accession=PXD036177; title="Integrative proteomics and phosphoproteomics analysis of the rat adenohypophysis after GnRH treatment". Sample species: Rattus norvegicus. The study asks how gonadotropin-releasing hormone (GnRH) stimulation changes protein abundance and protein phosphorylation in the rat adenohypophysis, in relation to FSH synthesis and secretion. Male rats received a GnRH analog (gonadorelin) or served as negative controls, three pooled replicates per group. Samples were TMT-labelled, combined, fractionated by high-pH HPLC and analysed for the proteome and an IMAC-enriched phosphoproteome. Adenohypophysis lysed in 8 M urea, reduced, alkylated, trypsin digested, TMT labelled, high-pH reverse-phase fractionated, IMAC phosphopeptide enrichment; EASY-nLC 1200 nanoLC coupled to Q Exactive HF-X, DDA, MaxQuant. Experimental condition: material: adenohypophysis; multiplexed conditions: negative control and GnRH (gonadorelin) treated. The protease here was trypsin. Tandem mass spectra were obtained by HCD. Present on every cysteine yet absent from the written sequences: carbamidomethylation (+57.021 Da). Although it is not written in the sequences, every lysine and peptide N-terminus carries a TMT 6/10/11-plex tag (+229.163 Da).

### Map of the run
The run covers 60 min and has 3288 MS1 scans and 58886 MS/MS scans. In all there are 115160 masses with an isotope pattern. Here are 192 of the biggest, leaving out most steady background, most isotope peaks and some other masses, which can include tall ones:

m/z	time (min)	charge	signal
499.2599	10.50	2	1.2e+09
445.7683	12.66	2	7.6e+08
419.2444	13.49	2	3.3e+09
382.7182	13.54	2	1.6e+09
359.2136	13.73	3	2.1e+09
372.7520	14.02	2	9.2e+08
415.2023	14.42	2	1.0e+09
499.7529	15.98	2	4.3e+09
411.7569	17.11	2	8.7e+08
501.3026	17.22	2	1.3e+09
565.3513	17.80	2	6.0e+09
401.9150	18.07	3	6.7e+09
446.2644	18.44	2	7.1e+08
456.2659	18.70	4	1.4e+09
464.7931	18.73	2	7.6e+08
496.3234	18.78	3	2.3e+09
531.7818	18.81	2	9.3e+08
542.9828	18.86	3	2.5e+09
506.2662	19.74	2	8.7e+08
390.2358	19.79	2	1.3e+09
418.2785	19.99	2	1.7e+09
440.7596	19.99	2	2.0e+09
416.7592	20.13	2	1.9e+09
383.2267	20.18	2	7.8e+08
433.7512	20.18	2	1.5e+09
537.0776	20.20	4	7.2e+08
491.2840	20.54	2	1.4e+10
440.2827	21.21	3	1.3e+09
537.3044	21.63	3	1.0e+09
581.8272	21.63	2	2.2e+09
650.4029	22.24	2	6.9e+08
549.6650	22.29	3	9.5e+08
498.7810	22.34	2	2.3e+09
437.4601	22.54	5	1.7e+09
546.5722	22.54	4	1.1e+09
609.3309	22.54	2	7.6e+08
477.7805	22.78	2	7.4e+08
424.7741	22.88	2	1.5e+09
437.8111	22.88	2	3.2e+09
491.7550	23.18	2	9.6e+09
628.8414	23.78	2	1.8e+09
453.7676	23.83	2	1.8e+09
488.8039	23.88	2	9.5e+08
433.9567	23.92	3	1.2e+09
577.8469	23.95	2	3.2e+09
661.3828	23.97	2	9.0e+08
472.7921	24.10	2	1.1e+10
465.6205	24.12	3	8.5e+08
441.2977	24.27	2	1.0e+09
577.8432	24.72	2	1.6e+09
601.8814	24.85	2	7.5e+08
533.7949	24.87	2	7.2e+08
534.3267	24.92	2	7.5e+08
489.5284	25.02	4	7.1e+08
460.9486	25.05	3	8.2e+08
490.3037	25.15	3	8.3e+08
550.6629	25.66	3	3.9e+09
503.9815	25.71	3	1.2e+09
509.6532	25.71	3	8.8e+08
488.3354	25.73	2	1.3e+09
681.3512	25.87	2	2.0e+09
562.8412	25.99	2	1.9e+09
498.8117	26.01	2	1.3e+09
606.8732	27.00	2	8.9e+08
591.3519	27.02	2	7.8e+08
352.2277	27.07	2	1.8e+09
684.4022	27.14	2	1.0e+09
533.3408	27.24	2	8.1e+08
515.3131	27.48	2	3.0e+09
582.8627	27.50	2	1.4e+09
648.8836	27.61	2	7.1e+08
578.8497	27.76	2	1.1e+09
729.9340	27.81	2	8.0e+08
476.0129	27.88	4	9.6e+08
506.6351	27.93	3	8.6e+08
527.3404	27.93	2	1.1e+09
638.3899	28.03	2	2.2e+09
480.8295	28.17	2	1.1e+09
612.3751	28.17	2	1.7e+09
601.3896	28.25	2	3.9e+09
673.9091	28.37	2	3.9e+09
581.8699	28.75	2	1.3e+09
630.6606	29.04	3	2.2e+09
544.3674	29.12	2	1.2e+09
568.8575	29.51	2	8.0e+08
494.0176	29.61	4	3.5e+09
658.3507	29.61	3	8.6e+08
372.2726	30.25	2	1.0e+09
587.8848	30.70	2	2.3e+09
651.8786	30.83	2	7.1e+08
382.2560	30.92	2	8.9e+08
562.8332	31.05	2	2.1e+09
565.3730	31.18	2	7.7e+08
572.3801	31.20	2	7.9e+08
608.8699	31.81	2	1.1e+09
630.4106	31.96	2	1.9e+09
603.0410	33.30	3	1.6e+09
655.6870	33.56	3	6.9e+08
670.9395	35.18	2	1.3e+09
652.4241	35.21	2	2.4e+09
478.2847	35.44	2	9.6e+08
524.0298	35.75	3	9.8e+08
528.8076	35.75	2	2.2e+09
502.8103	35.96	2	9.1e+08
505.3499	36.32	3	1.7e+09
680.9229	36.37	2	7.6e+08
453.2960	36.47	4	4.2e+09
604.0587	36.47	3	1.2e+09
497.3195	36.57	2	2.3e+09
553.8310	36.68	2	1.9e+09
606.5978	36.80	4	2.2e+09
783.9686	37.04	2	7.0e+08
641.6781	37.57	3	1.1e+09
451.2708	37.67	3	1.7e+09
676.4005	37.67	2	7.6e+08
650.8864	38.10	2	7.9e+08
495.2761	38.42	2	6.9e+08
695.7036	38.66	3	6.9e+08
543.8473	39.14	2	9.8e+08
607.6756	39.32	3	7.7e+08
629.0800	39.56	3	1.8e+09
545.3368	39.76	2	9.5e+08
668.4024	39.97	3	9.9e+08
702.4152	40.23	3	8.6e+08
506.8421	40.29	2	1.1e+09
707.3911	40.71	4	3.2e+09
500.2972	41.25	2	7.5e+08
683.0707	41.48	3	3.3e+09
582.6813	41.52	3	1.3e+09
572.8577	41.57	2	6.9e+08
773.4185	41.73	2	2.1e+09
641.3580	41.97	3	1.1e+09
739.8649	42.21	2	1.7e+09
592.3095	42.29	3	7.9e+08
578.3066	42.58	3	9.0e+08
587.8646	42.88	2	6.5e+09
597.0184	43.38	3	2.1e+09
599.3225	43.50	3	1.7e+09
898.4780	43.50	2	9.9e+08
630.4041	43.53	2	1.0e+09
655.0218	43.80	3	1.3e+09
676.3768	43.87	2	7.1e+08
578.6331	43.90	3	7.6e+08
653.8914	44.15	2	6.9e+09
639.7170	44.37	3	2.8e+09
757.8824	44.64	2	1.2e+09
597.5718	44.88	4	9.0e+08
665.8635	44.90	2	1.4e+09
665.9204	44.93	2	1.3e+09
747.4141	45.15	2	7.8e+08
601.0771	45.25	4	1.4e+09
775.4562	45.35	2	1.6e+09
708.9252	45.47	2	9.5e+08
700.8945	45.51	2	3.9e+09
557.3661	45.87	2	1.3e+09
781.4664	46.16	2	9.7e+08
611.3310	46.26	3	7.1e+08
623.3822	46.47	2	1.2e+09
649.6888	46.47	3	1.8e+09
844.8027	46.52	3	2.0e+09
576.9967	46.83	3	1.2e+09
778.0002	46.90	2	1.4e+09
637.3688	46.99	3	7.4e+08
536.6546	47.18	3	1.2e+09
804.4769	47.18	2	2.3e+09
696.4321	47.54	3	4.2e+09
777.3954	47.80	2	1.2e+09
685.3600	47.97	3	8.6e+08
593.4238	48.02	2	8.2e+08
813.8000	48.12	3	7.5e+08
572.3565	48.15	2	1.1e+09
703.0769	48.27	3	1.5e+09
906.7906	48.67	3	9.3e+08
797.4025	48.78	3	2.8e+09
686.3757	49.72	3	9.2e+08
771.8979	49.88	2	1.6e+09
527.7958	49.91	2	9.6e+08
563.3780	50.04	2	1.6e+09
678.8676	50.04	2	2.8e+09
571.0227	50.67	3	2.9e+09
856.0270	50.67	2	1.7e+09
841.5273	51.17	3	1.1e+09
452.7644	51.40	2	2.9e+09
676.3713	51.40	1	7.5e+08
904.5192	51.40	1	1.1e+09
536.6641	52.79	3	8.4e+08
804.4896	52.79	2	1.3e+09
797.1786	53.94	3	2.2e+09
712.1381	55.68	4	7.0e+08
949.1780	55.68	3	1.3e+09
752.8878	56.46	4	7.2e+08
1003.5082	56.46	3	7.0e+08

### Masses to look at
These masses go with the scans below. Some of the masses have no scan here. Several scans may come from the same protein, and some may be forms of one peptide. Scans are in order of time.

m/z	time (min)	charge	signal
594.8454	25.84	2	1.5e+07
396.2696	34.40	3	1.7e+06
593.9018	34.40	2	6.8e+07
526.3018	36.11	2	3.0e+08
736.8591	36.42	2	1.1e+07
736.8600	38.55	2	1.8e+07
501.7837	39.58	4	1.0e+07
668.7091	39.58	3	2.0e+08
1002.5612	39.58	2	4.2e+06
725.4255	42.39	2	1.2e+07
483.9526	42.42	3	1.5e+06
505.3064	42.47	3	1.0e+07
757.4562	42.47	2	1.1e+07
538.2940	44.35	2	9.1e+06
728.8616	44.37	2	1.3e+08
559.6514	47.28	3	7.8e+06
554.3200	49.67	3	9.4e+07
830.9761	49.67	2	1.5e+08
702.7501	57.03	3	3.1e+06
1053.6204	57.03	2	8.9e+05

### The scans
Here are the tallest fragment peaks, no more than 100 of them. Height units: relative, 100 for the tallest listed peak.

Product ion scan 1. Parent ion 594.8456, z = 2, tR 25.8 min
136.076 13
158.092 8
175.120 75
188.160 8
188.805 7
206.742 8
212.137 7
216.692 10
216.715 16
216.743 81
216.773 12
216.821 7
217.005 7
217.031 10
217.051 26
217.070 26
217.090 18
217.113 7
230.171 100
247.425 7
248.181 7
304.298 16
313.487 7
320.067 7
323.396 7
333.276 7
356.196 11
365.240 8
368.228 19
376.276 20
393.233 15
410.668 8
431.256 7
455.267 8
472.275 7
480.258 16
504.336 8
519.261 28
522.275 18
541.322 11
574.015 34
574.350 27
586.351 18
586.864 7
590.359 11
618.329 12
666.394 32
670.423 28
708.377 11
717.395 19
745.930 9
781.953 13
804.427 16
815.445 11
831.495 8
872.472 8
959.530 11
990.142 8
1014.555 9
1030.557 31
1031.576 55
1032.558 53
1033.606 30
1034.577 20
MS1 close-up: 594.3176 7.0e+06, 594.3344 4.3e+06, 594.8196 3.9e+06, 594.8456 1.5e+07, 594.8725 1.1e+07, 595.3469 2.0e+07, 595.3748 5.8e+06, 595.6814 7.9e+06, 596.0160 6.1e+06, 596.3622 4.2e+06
Ranked matches:
1) SSDVVSPLR (confident)
Ion assignments: 158.092 -> y1-NH3 | 175.120 -> y1 | 230.171 -> tag ion | 368.228 -> y3-NH3 | 393.233 -> y7 2+ | 455.267 -> y4-NH3 | 519.261 -> b3 | 618.329 -> b4 | 670.423 -> y6 | 717.395 -> b5 | 804.427 -> b6 | 872.472 -> y8 | 1014.555 -> b8

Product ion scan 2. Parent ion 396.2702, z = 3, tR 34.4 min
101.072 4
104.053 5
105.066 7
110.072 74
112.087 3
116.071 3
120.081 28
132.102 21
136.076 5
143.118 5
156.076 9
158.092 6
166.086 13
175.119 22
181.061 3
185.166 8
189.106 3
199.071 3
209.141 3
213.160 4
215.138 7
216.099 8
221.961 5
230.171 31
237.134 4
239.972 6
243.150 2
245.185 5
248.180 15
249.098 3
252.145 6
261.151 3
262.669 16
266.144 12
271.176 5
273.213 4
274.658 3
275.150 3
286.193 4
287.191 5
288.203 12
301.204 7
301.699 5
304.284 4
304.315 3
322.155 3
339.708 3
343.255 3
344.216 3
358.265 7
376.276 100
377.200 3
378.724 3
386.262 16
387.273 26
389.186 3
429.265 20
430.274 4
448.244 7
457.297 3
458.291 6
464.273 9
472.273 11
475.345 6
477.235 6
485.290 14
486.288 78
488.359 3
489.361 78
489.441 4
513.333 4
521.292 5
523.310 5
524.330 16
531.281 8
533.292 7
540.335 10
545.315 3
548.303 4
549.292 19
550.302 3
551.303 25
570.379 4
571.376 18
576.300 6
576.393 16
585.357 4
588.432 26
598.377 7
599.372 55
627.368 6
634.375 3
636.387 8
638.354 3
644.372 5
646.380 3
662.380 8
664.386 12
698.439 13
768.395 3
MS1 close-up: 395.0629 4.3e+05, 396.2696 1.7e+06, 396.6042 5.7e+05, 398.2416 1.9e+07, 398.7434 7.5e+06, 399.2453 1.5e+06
Ranked matches:
1) AQGIVLK (confident)
Ion assignments: 101.072 -> Imm-Q | 230.171 -> tag ion | 245.185 -> y2 2+ | 273.213 -> a1 | 301.204 -> b1 | 358.265 -> y1-H2O | 376.276 -> y1 | 429.265 -> b2 | 458.291 -> a3 | 486.288 -> b3 | 489.361 -> y2 | 571.376 -> a4 | 588.432 -> y3 | 599.372 -> b4 | 698.439 -> b5

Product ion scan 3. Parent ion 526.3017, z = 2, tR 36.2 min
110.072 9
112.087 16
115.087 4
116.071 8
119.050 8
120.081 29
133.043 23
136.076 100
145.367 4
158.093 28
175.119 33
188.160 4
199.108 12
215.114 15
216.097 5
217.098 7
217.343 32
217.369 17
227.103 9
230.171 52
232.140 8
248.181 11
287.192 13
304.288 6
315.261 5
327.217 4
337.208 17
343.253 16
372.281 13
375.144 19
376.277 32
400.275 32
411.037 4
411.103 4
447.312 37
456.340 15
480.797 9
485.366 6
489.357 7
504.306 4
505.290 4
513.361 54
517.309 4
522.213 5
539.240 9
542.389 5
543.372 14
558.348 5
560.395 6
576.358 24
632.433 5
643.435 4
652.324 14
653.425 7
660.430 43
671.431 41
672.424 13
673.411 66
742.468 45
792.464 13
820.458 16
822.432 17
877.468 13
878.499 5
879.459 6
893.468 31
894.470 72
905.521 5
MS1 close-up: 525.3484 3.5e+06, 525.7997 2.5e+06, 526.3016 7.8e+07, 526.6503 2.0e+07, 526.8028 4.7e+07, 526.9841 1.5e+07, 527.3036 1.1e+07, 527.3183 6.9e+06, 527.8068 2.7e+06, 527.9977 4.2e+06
Ranked matches:
1) GILFCGR (confident)
Ion assignments: 112.087 -> Imm-R-NH3 | 120.081 -> Imm-F | 133.043 -> Imm-C(cam) | 158.093 -> y1-NH3 | 175.119 -> y1 | 215.114 -> y2-NH3 | 230.171 -> tag ion | 232.140 -> y2 | 287.192 -> b1 | 372.281 -> a2 | 375.144 -> y3-NH3 | 400.275 -> b2 | 485.366 -> a3 | 513.361 -> b3 | 522.213 -> y4-NH3 | 539.240 -> y4 | 632.433 -> a4 | 652.324 -> y5 | 660.430 -> b4 | 792.464 -> a5 | 820.458 -> b5

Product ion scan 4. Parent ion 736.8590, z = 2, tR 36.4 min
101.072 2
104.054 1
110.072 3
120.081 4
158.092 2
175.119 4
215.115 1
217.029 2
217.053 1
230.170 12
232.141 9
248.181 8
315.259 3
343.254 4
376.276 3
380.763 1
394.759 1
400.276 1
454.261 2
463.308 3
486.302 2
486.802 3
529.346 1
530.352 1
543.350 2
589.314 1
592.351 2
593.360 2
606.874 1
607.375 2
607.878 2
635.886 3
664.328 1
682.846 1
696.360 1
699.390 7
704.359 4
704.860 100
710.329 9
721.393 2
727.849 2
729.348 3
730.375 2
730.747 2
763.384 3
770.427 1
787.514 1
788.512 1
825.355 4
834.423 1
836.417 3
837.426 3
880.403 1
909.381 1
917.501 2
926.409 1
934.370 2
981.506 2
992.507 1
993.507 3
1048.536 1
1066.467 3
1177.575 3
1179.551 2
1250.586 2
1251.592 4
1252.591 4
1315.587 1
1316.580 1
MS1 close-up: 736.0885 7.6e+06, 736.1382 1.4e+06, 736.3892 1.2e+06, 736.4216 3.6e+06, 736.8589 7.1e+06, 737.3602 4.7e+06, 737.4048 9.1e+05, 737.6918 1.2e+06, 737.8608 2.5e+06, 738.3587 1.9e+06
Ranked matches:
1) LGM[Oxidation]TDAFMEGR (confident)
Ion assignments: 104.054 -> Imm-M | 120.081 -> Imm-F | 158.092 -> y1-NH3 | 175.119 -> y1 | 215.115 -> y2-NH3 | 230.170 -> tag ion | 232.141 -> y2 | 315.259 -> a1 | 343.254 -> b1 | 400.276 -> b2 | 699.390 -> b5-CH4SO | 704.860 -> parent-CH4SO 2+ | 710.329 -> y6 | 727.849 -> parent-H2O 2+ | 763.384 -> b5 | 770.427 -> b6-CH4SO | 825.355 -> y7 | 834.423 -> b6 | 909.381 -> y8-NH3 | 926.409 -> y8 | 1048.536 -> b8-CH4SO | 1066.467 -> y10-CH4SO | 1177.575 -> b9-CH4SO

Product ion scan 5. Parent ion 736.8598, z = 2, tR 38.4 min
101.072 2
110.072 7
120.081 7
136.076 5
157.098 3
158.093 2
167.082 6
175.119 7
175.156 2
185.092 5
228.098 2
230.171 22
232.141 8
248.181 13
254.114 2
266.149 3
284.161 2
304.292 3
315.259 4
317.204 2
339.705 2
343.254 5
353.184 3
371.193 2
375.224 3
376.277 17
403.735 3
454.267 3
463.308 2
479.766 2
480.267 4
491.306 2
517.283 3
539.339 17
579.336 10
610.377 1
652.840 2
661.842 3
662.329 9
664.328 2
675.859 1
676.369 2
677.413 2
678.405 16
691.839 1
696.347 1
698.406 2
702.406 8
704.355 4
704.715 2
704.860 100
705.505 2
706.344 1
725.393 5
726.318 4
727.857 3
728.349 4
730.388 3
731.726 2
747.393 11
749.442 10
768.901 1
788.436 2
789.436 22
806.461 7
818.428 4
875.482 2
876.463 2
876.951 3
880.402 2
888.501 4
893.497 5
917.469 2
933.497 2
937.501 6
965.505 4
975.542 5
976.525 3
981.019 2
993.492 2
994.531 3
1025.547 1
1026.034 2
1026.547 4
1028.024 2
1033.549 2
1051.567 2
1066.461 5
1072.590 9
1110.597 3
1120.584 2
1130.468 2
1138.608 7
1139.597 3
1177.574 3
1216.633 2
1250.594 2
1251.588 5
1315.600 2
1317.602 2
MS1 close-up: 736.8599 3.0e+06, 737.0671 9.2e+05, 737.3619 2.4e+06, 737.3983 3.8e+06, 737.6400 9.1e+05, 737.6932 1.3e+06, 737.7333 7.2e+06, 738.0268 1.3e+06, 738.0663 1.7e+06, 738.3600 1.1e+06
Same precursor as scan 4, but 2 min later. A modification may sit on another residue here, which would move the fragments between the two sites. Shared peaks include scan 4's b1, y1 and y2.
Ranked matches:
1) LGMTDAFM[Oxidation]EGR (fairly confident)
Ion assignments: 120.081 -> Imm-F | 158.093 -> y1-NH3 | 175.119 -> y1 | 230.171 -> tag ion | 232.141 -> y2 | 315.259 -> a1 | 343.254 -> b1 | 662.329 -> y6-CH4SO | 704.860 -> parent-CH4SO 2+ | 726.318 -> y6 | 727.857 -> parent-H2O 2+ | 728.349 -> parent-NH3 2+ | 747.393 -> b5 | 818.428 -> b6 | 937.501 -> a7 | 965.505 -> b7 | 1066.461 -> y10-CH4SO | 1130.468 -> y10 | 1177.574 -> b9-CH4SO
Probable co-eluting peptide: SYVVAGSTGSPSVSYYK/3 at m/z 737.40, with 376.277 -> y1 | 480.267 -> b2 | 539.339 -> y2 | 579.336 -> b3 | 678.405 -> b4 | 702.406 -> y3 | 749.442 -> b5 | 789.436 -> y4 | 806.461 -> b6 | 888.501 -> y5 | 893.497 -> b7 | 975.542 -> y6 | 1051.567 -> b9 | 1072.590 -> y7

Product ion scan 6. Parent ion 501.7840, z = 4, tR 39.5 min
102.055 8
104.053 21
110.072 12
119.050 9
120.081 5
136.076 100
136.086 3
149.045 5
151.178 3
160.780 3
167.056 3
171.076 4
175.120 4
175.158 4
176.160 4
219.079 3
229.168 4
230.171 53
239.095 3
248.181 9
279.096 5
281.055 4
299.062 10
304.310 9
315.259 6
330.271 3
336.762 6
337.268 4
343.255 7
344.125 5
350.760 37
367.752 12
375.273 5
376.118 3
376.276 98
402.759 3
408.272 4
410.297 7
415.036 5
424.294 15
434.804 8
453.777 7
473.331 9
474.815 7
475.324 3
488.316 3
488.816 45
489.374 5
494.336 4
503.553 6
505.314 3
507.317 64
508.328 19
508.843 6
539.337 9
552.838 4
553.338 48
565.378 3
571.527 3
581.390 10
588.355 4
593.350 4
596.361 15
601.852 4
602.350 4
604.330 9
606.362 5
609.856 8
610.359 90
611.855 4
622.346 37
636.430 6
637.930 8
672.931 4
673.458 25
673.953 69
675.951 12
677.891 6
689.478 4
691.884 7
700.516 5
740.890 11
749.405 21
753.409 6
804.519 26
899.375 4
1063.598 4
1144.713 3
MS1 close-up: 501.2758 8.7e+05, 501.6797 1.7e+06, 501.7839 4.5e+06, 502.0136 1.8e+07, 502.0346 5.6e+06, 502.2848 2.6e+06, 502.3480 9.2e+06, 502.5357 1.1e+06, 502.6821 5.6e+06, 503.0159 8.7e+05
Ranked matches:
1) FKLEENYDMK (confident)
Ion assignments: 102.055 -> Imm-E | 104.053 -> Imm-M | 120.081 -> Imm-F | 136.076 -> Imm-Y | 230.171 -> tag ion | 279.096 -> internal-YD | 367.752 -> b2 2+ | 376.276 -> y1 | 424.294 -> b3 2+ | 488.816 -> b4 2+ | 507.317 -> y2 | 553.338 -> b5 2+ | 601.852 -> b6-NH3 2+ | 602.350 -> b6-NH3 2+ isotope | 604.330 -> y3-H2O | 610.359 -> b6 2+ | 622.346 -> y3 | 691.884 -> b7 2+ | 740.890 -> b8-NH3 2+ | 749.405 -> b8 2+

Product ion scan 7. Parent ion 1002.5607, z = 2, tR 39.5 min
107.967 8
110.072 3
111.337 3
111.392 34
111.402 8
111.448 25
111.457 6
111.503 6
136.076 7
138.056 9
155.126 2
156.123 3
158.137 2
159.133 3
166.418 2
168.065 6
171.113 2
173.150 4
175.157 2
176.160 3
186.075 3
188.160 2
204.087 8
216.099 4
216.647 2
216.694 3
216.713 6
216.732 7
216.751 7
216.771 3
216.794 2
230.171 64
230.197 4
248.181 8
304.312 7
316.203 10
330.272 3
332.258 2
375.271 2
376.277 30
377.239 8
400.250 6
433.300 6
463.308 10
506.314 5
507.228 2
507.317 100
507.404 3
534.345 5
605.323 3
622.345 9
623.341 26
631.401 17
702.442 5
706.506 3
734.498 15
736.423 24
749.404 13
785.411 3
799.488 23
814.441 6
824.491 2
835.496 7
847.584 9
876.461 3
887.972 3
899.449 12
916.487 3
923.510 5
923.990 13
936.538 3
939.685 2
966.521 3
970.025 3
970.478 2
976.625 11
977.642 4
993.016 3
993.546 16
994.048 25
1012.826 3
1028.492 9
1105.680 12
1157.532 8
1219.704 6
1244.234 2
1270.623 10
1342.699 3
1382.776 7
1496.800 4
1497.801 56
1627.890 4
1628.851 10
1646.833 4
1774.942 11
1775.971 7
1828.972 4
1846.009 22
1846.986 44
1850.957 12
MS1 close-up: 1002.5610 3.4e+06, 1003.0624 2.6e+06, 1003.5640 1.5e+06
The same neutral mass as scan 6, in a different charge state and at about the same time. The peaks in common include that scan's b8 2+, y1, y2 and y3.
Ranked matches:
1) FKLEENYDMK (confident)
Ion assignments: 136.076 -> Imm-Y | 230.171 -> tag ion | 376.277 -> y1 | 377.239 -> b1 | 507.317 -> y2 | 605.323 -> y3-NH3 | 622.345 -> y3 | 706.506 -> a2 | 734.498 -> b2 | 749.404 -> b8 2+ | 785.411 -> y4 | 814.441 -> y9 2+ | 847.584 -> b3 | 899.449 -> y5 | 976.625 -> b4 | 993.546 -> parent-H2O 2+ | 994.048 -> parent-NH3 2+ | 1028.492 -> y6 | 1157.532 -> y7 | 1219.704 -> b6 | 1270.623 -> y8 | 1382.776 -> b7 | 1497.801 -> b8 | 1627.890 -> y9 | 1628.851 -> b9

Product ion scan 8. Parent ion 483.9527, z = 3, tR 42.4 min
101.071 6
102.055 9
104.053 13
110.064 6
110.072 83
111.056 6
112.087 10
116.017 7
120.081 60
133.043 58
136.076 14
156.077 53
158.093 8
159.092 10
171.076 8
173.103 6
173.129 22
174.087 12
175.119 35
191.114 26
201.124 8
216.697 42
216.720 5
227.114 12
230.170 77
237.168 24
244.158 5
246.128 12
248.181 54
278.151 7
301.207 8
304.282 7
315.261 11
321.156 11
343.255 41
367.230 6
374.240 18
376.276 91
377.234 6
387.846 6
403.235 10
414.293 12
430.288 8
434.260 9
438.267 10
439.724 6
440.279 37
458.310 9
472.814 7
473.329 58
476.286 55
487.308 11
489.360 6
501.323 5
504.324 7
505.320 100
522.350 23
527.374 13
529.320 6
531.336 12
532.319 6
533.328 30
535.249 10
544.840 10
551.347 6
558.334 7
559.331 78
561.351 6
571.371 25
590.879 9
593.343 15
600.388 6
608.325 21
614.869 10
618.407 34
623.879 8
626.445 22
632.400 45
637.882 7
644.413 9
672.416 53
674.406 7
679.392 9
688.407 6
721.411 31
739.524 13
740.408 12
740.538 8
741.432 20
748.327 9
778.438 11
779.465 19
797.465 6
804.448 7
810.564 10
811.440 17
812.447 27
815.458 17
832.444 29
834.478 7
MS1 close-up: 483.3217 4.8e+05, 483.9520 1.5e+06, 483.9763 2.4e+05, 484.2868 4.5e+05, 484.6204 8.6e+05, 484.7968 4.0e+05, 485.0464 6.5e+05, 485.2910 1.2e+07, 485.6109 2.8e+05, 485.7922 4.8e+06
Ranked matches:
1) LSEICIEK (confident)
Ion assignments: 102.055 -> Imm-E | 133.043 -> Imm-C(cam) | 230.170 -> tag ion | 244.158 -> y2-H2O 2+ | 315.261 -> a1 | 343.255 -> b1 | 376.276 -> y1 | 430.288 -> b2 | 487.308 -> y2-H2O | 505.320 -> y2 | 531.336 -> a3 | 559.331 -> b3 | 600.388 -> y3-H2O | 618.407 -> y3 | 672.416 -> b4 | 778.438 -> y4 | 804.448 -> a5 | 832.444 -> b5

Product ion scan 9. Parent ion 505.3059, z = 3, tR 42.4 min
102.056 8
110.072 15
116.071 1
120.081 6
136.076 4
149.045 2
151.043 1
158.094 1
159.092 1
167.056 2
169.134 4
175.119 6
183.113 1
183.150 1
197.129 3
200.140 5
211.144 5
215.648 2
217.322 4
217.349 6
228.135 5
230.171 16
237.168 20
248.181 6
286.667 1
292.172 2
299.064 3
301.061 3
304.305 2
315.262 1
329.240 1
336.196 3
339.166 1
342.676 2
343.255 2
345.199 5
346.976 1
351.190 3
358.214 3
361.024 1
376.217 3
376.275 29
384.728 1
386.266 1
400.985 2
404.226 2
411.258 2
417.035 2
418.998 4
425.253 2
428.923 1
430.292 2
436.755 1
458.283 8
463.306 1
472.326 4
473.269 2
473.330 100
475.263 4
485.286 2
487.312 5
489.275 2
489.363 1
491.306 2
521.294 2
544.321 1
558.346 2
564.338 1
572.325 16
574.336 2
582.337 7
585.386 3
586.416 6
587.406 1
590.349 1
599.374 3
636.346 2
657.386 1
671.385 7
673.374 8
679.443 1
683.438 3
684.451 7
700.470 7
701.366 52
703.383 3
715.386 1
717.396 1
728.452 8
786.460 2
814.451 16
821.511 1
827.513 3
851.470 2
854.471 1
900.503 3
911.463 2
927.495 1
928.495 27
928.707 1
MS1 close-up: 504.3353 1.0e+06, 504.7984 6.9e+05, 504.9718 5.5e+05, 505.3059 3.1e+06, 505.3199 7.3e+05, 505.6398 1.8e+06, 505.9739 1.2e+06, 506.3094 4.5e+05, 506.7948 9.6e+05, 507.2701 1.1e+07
Ranked matches:
1) DINELNLPK (confident)
Ion assignments: 102.056 -> Imm-E | 183.150 -> internal-LP-CO | 200.140 -> internal-IN-CO | 211.144 -> internal-LP | 228.135 -> internal-IN | 230.171 -> tag ion | 237.168 -> y2 2+ | 345.199 -> b1 | 376.275 -> y1 | 430.292 -> a2 | 458.283 -> b2 | 473.330 -> y2 | 572.325 -> b3 | 586.416 -> y3 | 673.374 -> a4 | 683.438 -> y4-NH3 | 701.366 -> b4 | 786.460 -> a5 | 814.451 -> b5 | 900.503 -> a6 | 911.463 -> b6-NH3 | 928.495 -> b6

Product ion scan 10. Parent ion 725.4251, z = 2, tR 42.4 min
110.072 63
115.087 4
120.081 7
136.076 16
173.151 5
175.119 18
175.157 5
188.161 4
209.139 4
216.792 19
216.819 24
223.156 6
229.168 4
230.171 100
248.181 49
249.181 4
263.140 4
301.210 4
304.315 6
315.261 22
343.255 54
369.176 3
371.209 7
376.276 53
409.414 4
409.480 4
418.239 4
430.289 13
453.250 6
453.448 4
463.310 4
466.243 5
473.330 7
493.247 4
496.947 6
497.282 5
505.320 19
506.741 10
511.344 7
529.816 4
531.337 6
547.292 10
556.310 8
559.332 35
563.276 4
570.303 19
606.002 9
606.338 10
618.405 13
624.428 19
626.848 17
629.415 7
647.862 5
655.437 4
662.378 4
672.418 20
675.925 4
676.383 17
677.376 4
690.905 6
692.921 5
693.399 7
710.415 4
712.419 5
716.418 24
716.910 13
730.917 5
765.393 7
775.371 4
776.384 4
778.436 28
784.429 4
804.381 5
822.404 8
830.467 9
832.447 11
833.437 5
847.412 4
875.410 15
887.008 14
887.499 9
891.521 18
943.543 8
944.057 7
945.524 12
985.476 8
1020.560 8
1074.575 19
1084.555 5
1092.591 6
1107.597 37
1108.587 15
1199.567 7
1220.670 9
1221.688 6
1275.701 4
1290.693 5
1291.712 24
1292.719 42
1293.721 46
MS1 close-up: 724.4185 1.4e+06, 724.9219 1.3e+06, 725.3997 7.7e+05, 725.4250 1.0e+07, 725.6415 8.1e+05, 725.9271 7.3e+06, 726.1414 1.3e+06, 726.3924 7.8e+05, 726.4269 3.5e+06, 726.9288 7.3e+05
The same neutral mass as scan 8, in a different charge state and at about the same time. The peaks in common include that scan's b2, b3, b4, b5, y1, y2, y3 and y4.
Ranked matches:
1) LSEICIEK (confident)
Ion assignments: 230.171 -> tag ion | 315.261 -> a1 | 343.255 -> b1 | 376.276 -> y1 | 430.289 -> b2 | 505.320 -> y2 | 531.337 -> a3 | 559.332 -> b3 | 618.405 -> y3 | 672.418 -> b4 | 716.418 -> parent-H2O 2+ | 716.910 -> parent-NH3 2+ | 778.436 -> y4 | 832.447 -> b5 | 891.521 -> y5 | 945.524 -> b6 | 1020.560 -> y6 | 1074.575 -> b7 | 1107.597 -> y7

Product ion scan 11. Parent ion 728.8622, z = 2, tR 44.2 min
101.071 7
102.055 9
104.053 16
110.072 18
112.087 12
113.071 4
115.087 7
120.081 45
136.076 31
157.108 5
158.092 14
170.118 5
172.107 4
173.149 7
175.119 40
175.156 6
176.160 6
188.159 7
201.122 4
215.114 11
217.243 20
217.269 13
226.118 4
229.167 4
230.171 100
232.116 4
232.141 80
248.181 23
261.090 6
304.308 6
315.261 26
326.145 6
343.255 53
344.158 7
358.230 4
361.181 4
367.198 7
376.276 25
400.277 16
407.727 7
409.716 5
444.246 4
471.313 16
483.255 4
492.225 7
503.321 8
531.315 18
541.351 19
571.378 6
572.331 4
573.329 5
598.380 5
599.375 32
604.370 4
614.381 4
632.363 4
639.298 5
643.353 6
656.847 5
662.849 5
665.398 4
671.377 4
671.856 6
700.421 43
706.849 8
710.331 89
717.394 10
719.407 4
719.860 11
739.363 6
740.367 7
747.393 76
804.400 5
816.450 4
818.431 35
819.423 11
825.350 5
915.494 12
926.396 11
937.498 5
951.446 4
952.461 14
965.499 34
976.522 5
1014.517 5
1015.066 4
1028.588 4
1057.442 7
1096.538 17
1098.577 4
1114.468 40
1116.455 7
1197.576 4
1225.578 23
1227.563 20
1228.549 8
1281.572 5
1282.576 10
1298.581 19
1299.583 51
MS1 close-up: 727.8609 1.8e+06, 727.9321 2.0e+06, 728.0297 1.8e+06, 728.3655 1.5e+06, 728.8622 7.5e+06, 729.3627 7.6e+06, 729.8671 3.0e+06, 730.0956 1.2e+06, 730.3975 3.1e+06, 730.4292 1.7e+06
Relative to scan 4, this peptide measures about 15.99 Da lighter. Shared peaks include that scan's b1, b2, y1, y2 and y6. Moved by the same mass: that scan's b5 to 747.393, b6 to 818.431.
Ranked matches:
1) LGMTDAFMEGR (confident)
Ion assignments: 102.055 -> Imm-E | 104.053 -> Imm-M | 112.087 -> Imm-R-NH3 | 120.081 -> Imm-F | 157.108 -> y1-H2O | 158.092 -> y1-NH3 | 175.119 -> y1 | 215.114 -> y2-NH3 | 230.171 -> tag ion | 232.141 -> y2 | 261.090 -> internal-ME | 315.261 -> a1 | 343.255 -> b1 | 344.158 -> y3-NH3 | 361.181 -> y3 | 400.277 -> b2 | 492.225 -> y4 | 503.321 -> a3 | 531.315 -> b3 | 604.370 -> a4 | 632.363 -> b4 | 639.298 -> y5 | 710.331 -> y6 | 719.860 -> parent-H2O 2+ | 747.393 -> b5 | 818.431 -> b6 | 937.498 -> a7 | 965.499 -> b7 | 1057.442 -> y9 | 1096.538 -> b8 | 1114.468 -> y10 | 1225.578 -> b9

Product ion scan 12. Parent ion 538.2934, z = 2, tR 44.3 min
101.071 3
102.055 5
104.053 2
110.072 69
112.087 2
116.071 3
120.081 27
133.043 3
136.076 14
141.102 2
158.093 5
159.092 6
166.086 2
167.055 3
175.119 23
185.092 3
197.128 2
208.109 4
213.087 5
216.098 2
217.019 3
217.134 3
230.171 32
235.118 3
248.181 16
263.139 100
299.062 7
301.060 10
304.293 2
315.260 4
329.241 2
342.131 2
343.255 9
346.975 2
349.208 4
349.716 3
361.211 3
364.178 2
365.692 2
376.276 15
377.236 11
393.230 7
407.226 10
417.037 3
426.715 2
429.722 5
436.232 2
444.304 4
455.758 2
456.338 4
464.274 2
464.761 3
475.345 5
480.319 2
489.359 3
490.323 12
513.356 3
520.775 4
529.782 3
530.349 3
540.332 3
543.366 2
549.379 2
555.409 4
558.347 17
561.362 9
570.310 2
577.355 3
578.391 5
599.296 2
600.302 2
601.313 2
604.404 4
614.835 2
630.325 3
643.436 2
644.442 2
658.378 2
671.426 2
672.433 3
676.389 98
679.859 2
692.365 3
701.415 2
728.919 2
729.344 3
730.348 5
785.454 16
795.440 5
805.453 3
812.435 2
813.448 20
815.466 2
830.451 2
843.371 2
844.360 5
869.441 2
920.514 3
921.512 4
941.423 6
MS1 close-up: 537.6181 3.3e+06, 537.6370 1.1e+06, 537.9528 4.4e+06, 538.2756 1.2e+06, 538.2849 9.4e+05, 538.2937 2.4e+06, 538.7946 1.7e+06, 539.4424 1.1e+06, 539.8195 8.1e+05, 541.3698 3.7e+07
Ranked matches:
1) FLADHPF (fairly confident)
Ion assignments: 110.072 -> Imm-H | 120.081 -> Imm-F | 166.086 -> y1 | 230.171 -> tag ion | 235.118 -> internal-HP | 263.139 -> y2 | 377.236 -> b1 | 407.226 -> b5 2+ | 455.758 -> b6 2+ | 490.323 -> b2 | 529.782 -> parent-NH3 2+ | 561.362 -> b3 | 658.378 -> b4-H2O | 676.389 -> b4 | 785.454 -> a5 | 795.440 -> b5-H2O | 813.448 -> b5

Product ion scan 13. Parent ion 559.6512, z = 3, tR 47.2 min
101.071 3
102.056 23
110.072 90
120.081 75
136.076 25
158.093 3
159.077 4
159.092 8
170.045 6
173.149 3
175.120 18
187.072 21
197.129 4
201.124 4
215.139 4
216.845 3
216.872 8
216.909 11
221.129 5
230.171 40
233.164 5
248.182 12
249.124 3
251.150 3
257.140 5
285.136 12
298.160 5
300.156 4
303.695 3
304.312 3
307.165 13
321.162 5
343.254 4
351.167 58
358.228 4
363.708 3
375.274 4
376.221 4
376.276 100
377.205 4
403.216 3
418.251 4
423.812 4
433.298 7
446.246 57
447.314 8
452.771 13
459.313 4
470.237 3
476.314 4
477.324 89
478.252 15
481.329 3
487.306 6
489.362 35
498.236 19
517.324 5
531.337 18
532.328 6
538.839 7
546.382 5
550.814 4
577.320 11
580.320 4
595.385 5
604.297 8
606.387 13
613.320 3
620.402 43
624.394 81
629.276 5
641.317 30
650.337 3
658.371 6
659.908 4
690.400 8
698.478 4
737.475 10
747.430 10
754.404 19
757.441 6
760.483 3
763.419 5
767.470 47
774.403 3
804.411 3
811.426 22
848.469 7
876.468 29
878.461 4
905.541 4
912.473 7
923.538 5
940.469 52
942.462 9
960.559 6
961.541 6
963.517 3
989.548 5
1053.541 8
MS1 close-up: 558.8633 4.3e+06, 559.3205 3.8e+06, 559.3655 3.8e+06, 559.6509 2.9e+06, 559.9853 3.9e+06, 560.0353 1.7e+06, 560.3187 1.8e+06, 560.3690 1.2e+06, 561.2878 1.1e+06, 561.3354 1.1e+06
Ranked matches:
1) M[Oxidation]TYIGEIFTK (confident)
Ion assignments: 102.056 -> Imm-E | 120.081 -> Imm-F | 136.076 -> Imm-Y | 230.171 -> tag ion | 300.156 -> internal-IGE | 303.695 -> y3-H2O 2+ | 376.276 -> y1 | 377.205 -> b1 | 459.313 -> y2-H2O | 477.324 -> y2 | 478.252 -> b2 | 577.320 -> b3-CH4SO | 606.387 -> y3-H2O | 613.320 -> a3 | 624.394 -> y3 | 641.317 -> b3 | 690.400 -> b4-CH4SO | 737.475 -> y4 | 747.430 -> b5-CH4SO | 754.404 -> b4 | 811.426 -> b5 | 876.468 -> b6-CH4SO | 905.541 -> y6-H2O | 912.473 -> a6 | 923.538 -> y6 | 940.469 -> b6 | 989.548 -> b7-CH4SO | 1053.541 -> b7

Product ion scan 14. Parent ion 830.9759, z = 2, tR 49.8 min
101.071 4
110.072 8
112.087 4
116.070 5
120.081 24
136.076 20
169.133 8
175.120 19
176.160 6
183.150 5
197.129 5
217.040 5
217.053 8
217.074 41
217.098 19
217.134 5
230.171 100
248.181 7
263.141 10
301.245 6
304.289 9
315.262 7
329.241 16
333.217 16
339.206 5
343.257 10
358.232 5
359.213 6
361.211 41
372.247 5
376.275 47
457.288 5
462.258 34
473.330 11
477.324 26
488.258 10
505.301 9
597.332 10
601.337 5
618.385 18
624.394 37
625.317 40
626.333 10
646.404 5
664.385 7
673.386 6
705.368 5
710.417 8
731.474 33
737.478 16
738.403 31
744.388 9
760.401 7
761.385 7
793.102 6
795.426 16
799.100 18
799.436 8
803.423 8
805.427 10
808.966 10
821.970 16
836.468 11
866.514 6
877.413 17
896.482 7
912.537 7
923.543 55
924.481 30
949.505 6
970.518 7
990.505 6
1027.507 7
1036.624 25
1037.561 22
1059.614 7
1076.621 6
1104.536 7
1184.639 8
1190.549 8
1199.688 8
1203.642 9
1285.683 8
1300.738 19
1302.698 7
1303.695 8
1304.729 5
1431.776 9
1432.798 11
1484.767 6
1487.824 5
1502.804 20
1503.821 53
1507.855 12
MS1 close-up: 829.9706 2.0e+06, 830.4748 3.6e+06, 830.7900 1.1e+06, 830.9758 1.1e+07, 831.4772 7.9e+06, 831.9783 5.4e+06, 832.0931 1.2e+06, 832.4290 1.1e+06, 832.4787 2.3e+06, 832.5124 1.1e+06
Compared with scan 13, this peptide measures about 15.99 Da lighter. Recurring here: scan 13's y1, y2, y3, y4 and y6. Moved by the same mass: scan 13's b1 to 361.211, b2 to 462.258, b3 to 625.317, b4 to 738.403, b5 to 795.426.
Ranked matches:
1) MTYIGEIFTK (confident)
Ion assignments: 120.081 -> Imm-F | 136.076 -> Imm-Y | 230.171 -> tag ion | 333.217 -> a1 | 361.211 -> b1 | 376.275 -> y1 | 462.258 -> b2 | 477.324 -> y2 | 597.332 -> a3 | 624.394 -> y3 | 625.317 -> b3 | 737.478 -> y4 | 738.403 -> b4 | 795.426 -> b5 | 821.970 -> parent-H2O 2+ | 866.514 -> y5 | 896.482 -> a6 | 923.543 -> y6 | 924.481 -> b6 | 1036.624 -> y7 | 1037.561 -> b7 | 1184.639 -> b8 | 1199.688 -> y8 | 1285.683 -> b9 | 1300.738 -> y9

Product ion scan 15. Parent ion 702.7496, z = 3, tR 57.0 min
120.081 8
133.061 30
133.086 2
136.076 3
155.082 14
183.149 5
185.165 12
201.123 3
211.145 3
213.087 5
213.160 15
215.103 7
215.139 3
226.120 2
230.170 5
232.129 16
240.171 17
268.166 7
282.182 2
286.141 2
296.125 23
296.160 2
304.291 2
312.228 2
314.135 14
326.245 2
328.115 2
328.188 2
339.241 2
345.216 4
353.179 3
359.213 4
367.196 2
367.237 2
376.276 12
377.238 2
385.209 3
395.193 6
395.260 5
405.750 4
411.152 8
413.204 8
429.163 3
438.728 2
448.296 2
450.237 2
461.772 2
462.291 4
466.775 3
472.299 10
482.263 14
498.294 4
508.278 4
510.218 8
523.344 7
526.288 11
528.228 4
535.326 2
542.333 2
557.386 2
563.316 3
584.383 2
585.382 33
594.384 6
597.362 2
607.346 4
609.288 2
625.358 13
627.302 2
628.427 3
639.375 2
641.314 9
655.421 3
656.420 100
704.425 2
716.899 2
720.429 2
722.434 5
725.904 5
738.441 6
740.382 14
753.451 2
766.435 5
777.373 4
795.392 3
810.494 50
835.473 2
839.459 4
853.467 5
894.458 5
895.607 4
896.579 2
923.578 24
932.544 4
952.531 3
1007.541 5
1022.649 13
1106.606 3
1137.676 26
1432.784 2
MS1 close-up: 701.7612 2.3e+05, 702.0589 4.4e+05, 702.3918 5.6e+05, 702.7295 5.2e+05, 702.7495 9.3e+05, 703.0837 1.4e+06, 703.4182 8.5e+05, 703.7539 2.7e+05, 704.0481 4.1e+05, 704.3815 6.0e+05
Ranked matches:
1) ELLAPGIVDPDTVLVLVN (confident)
Ion assignments: 133.061 -> y1 | 155.082 -> internal-PG | 185.165 -> internal-IV-CO | 201.123 -> internal-TV | 213.087 -> internal-DP | 213.160 -> internal-IV | 215.103 -> y2-NH3 | 226.120 -> internal-APG | 230.170 -> tag ion | 232.129 -> y2 | 268.166 -> internal-PGI | 282.182 -> internal-LAP | 296.125 -> internal-PDT-H2O | 312.228 -> internal-VLV | 314.135 -> internal-PDT | 326.245 -> internal-LVL | 328.115 -> internal-DPD | 328.188 -> y3-NH3 | 345.216 -> y3 | 359.213 -> b1 | 367.237 -> internal-PGIV | 385.209 -> internal-GIVD | 413.204 -> internal-PDTV | 429.163 -> internal-DPDT | 472.299 -> b2 | 482.263 -> internal-PGIVD | 526.288 -> internal-PDTVL | 557.386 -> a3 | 585.382 -> b3 | 625.358 -> internal-PDTVLV | 628.427 -> a4 | 656.420 -> b4 | 810.494 -> b6 | 923.578 -> b7 | 952.531 -> y9-NH3 | 1022.649 -> b8 | 1137.676 -> b9 | 1432.784 -> b12-H2O

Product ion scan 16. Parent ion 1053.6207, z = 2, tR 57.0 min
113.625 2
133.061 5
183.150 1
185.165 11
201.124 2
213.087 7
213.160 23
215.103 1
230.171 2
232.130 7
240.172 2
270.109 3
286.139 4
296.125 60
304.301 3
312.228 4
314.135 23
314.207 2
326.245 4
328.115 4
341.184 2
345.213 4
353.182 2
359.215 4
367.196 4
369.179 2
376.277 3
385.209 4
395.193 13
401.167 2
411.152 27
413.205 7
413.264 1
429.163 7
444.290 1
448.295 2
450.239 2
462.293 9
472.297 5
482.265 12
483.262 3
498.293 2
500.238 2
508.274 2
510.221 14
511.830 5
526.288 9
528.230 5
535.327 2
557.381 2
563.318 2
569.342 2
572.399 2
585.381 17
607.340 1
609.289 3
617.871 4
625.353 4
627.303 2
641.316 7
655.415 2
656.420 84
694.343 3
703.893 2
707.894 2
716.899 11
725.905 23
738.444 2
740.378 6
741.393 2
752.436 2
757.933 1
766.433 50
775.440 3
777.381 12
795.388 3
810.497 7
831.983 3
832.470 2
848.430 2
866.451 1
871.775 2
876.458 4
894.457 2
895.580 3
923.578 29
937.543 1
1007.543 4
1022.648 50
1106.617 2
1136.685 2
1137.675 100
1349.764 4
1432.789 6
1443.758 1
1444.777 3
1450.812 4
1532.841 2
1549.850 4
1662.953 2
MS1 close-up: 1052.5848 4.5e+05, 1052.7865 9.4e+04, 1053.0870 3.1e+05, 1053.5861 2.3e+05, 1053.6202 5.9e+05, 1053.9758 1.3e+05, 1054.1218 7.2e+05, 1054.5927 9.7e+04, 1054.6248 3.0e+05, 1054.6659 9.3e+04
The same neutral mass as scan 15, in a different charge state and at about the same time. Shared peaks include scan 15's b4, b6, b7, b8, b9, y1, y2 and y3.
Ranked matches:
1) ELLAPGIVDPDTVLVLVN (confident)
Ion assignments: 133.061 -> y1 | 185.165 -> internal-IV-CO | 201.124 -> internal-TV | 213.087 -> internal-DP | 213.160 -> internal-IV | 215.103 -> y2-NH3 | 230.171 -> tag ion | 232.130 -> y2 | 296.125 -> internal-PDT-H2O | 312.228 -> internal-VLV | 314.135 -> internal-PDT | 314.207 -> internal-TVL | 326.245 -> internal-LVL | 328.115 -> internal-DPD | 345.213 -> y3 | 359.215 -> b1 | 385.209 -> internal-GIVD | 413.205 -> internal-PDTV | 429.163 -> internal-DPDT | 472.297 -> b2 | 482.265 -> internal-PGIVD | 526.288 -> internal-PDTVL | 557.381 -> a3 | 585.381 -> b3 | 625.353 -> internal-PDTVLV | 656.420 -> b4 | 810.497 -> b6 | 895.580 -> a7 | 923.578 -> b7 | 1022.648 -> b8 | 1137.675 -> b9 | 1349.764 -> b11 | 1432.789 -> b12-H2O | 1450.812 -> b12 | 1662.953 -> b14

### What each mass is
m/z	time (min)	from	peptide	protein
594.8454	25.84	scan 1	SSDVVSPLR	Ltn1
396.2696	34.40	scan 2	AQGIVLK	Arpc5l
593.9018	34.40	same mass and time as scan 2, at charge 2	AQGIVLK	Arpc5l
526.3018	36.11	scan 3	GILFCGR	Serpinb6a
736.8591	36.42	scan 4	LGM[Oxidation]TDAFMEGR	Serpinb6a
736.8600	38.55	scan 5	LGMTDAFM[Oxidation]EGR	Serpinb6a
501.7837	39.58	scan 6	FKLEENYDMK	Serpinb6a
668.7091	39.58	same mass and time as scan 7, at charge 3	FKLEENYDMK	Serpinb6a
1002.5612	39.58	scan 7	FKLEENYDMK	Serpinb6a
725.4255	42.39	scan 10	LSEICIEK	Ltn1
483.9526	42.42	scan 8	LSEICIEK	Ltn1
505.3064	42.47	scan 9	DINELNLPK	Ube2m
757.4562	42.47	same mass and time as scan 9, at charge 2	DINELNLPK	Ube2m
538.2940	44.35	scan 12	FLADHPF	Serpinb6a
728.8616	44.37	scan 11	LGMTDAFMEGR	Serpinb6a
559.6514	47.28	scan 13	M[Oxidation]TYIGEIFTK	Serpinb6a
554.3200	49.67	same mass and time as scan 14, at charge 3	MTYIGEIFTK	Serpinb6a
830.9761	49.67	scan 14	MTYIGEIFTK	Serpinb6a
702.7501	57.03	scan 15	ELLAPGIVDPDTVLVLVN	Serpinb6a
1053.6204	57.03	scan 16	ELLAPGIVDPDTVLVLVN	Serpinb6a

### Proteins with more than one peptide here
- Scans 1, 8 and 10: 2 peptides of E3 ubiquitin-protein ligase listerin (Ltn1, F1M9Q3). These scans cover residues 525-532 and 610-618 of its 1798 residues.
- Scans 3, 4, 5, 6, 7, 11, 12, 13, 14, 15 and 16: 6 peptides of Serpin B6 (Serpinb6a, A0ABK0LM84). These scans cover residues 214-231, 274-283, 340-349, 355-365, 416-422 and 433-439 of its 443 residues.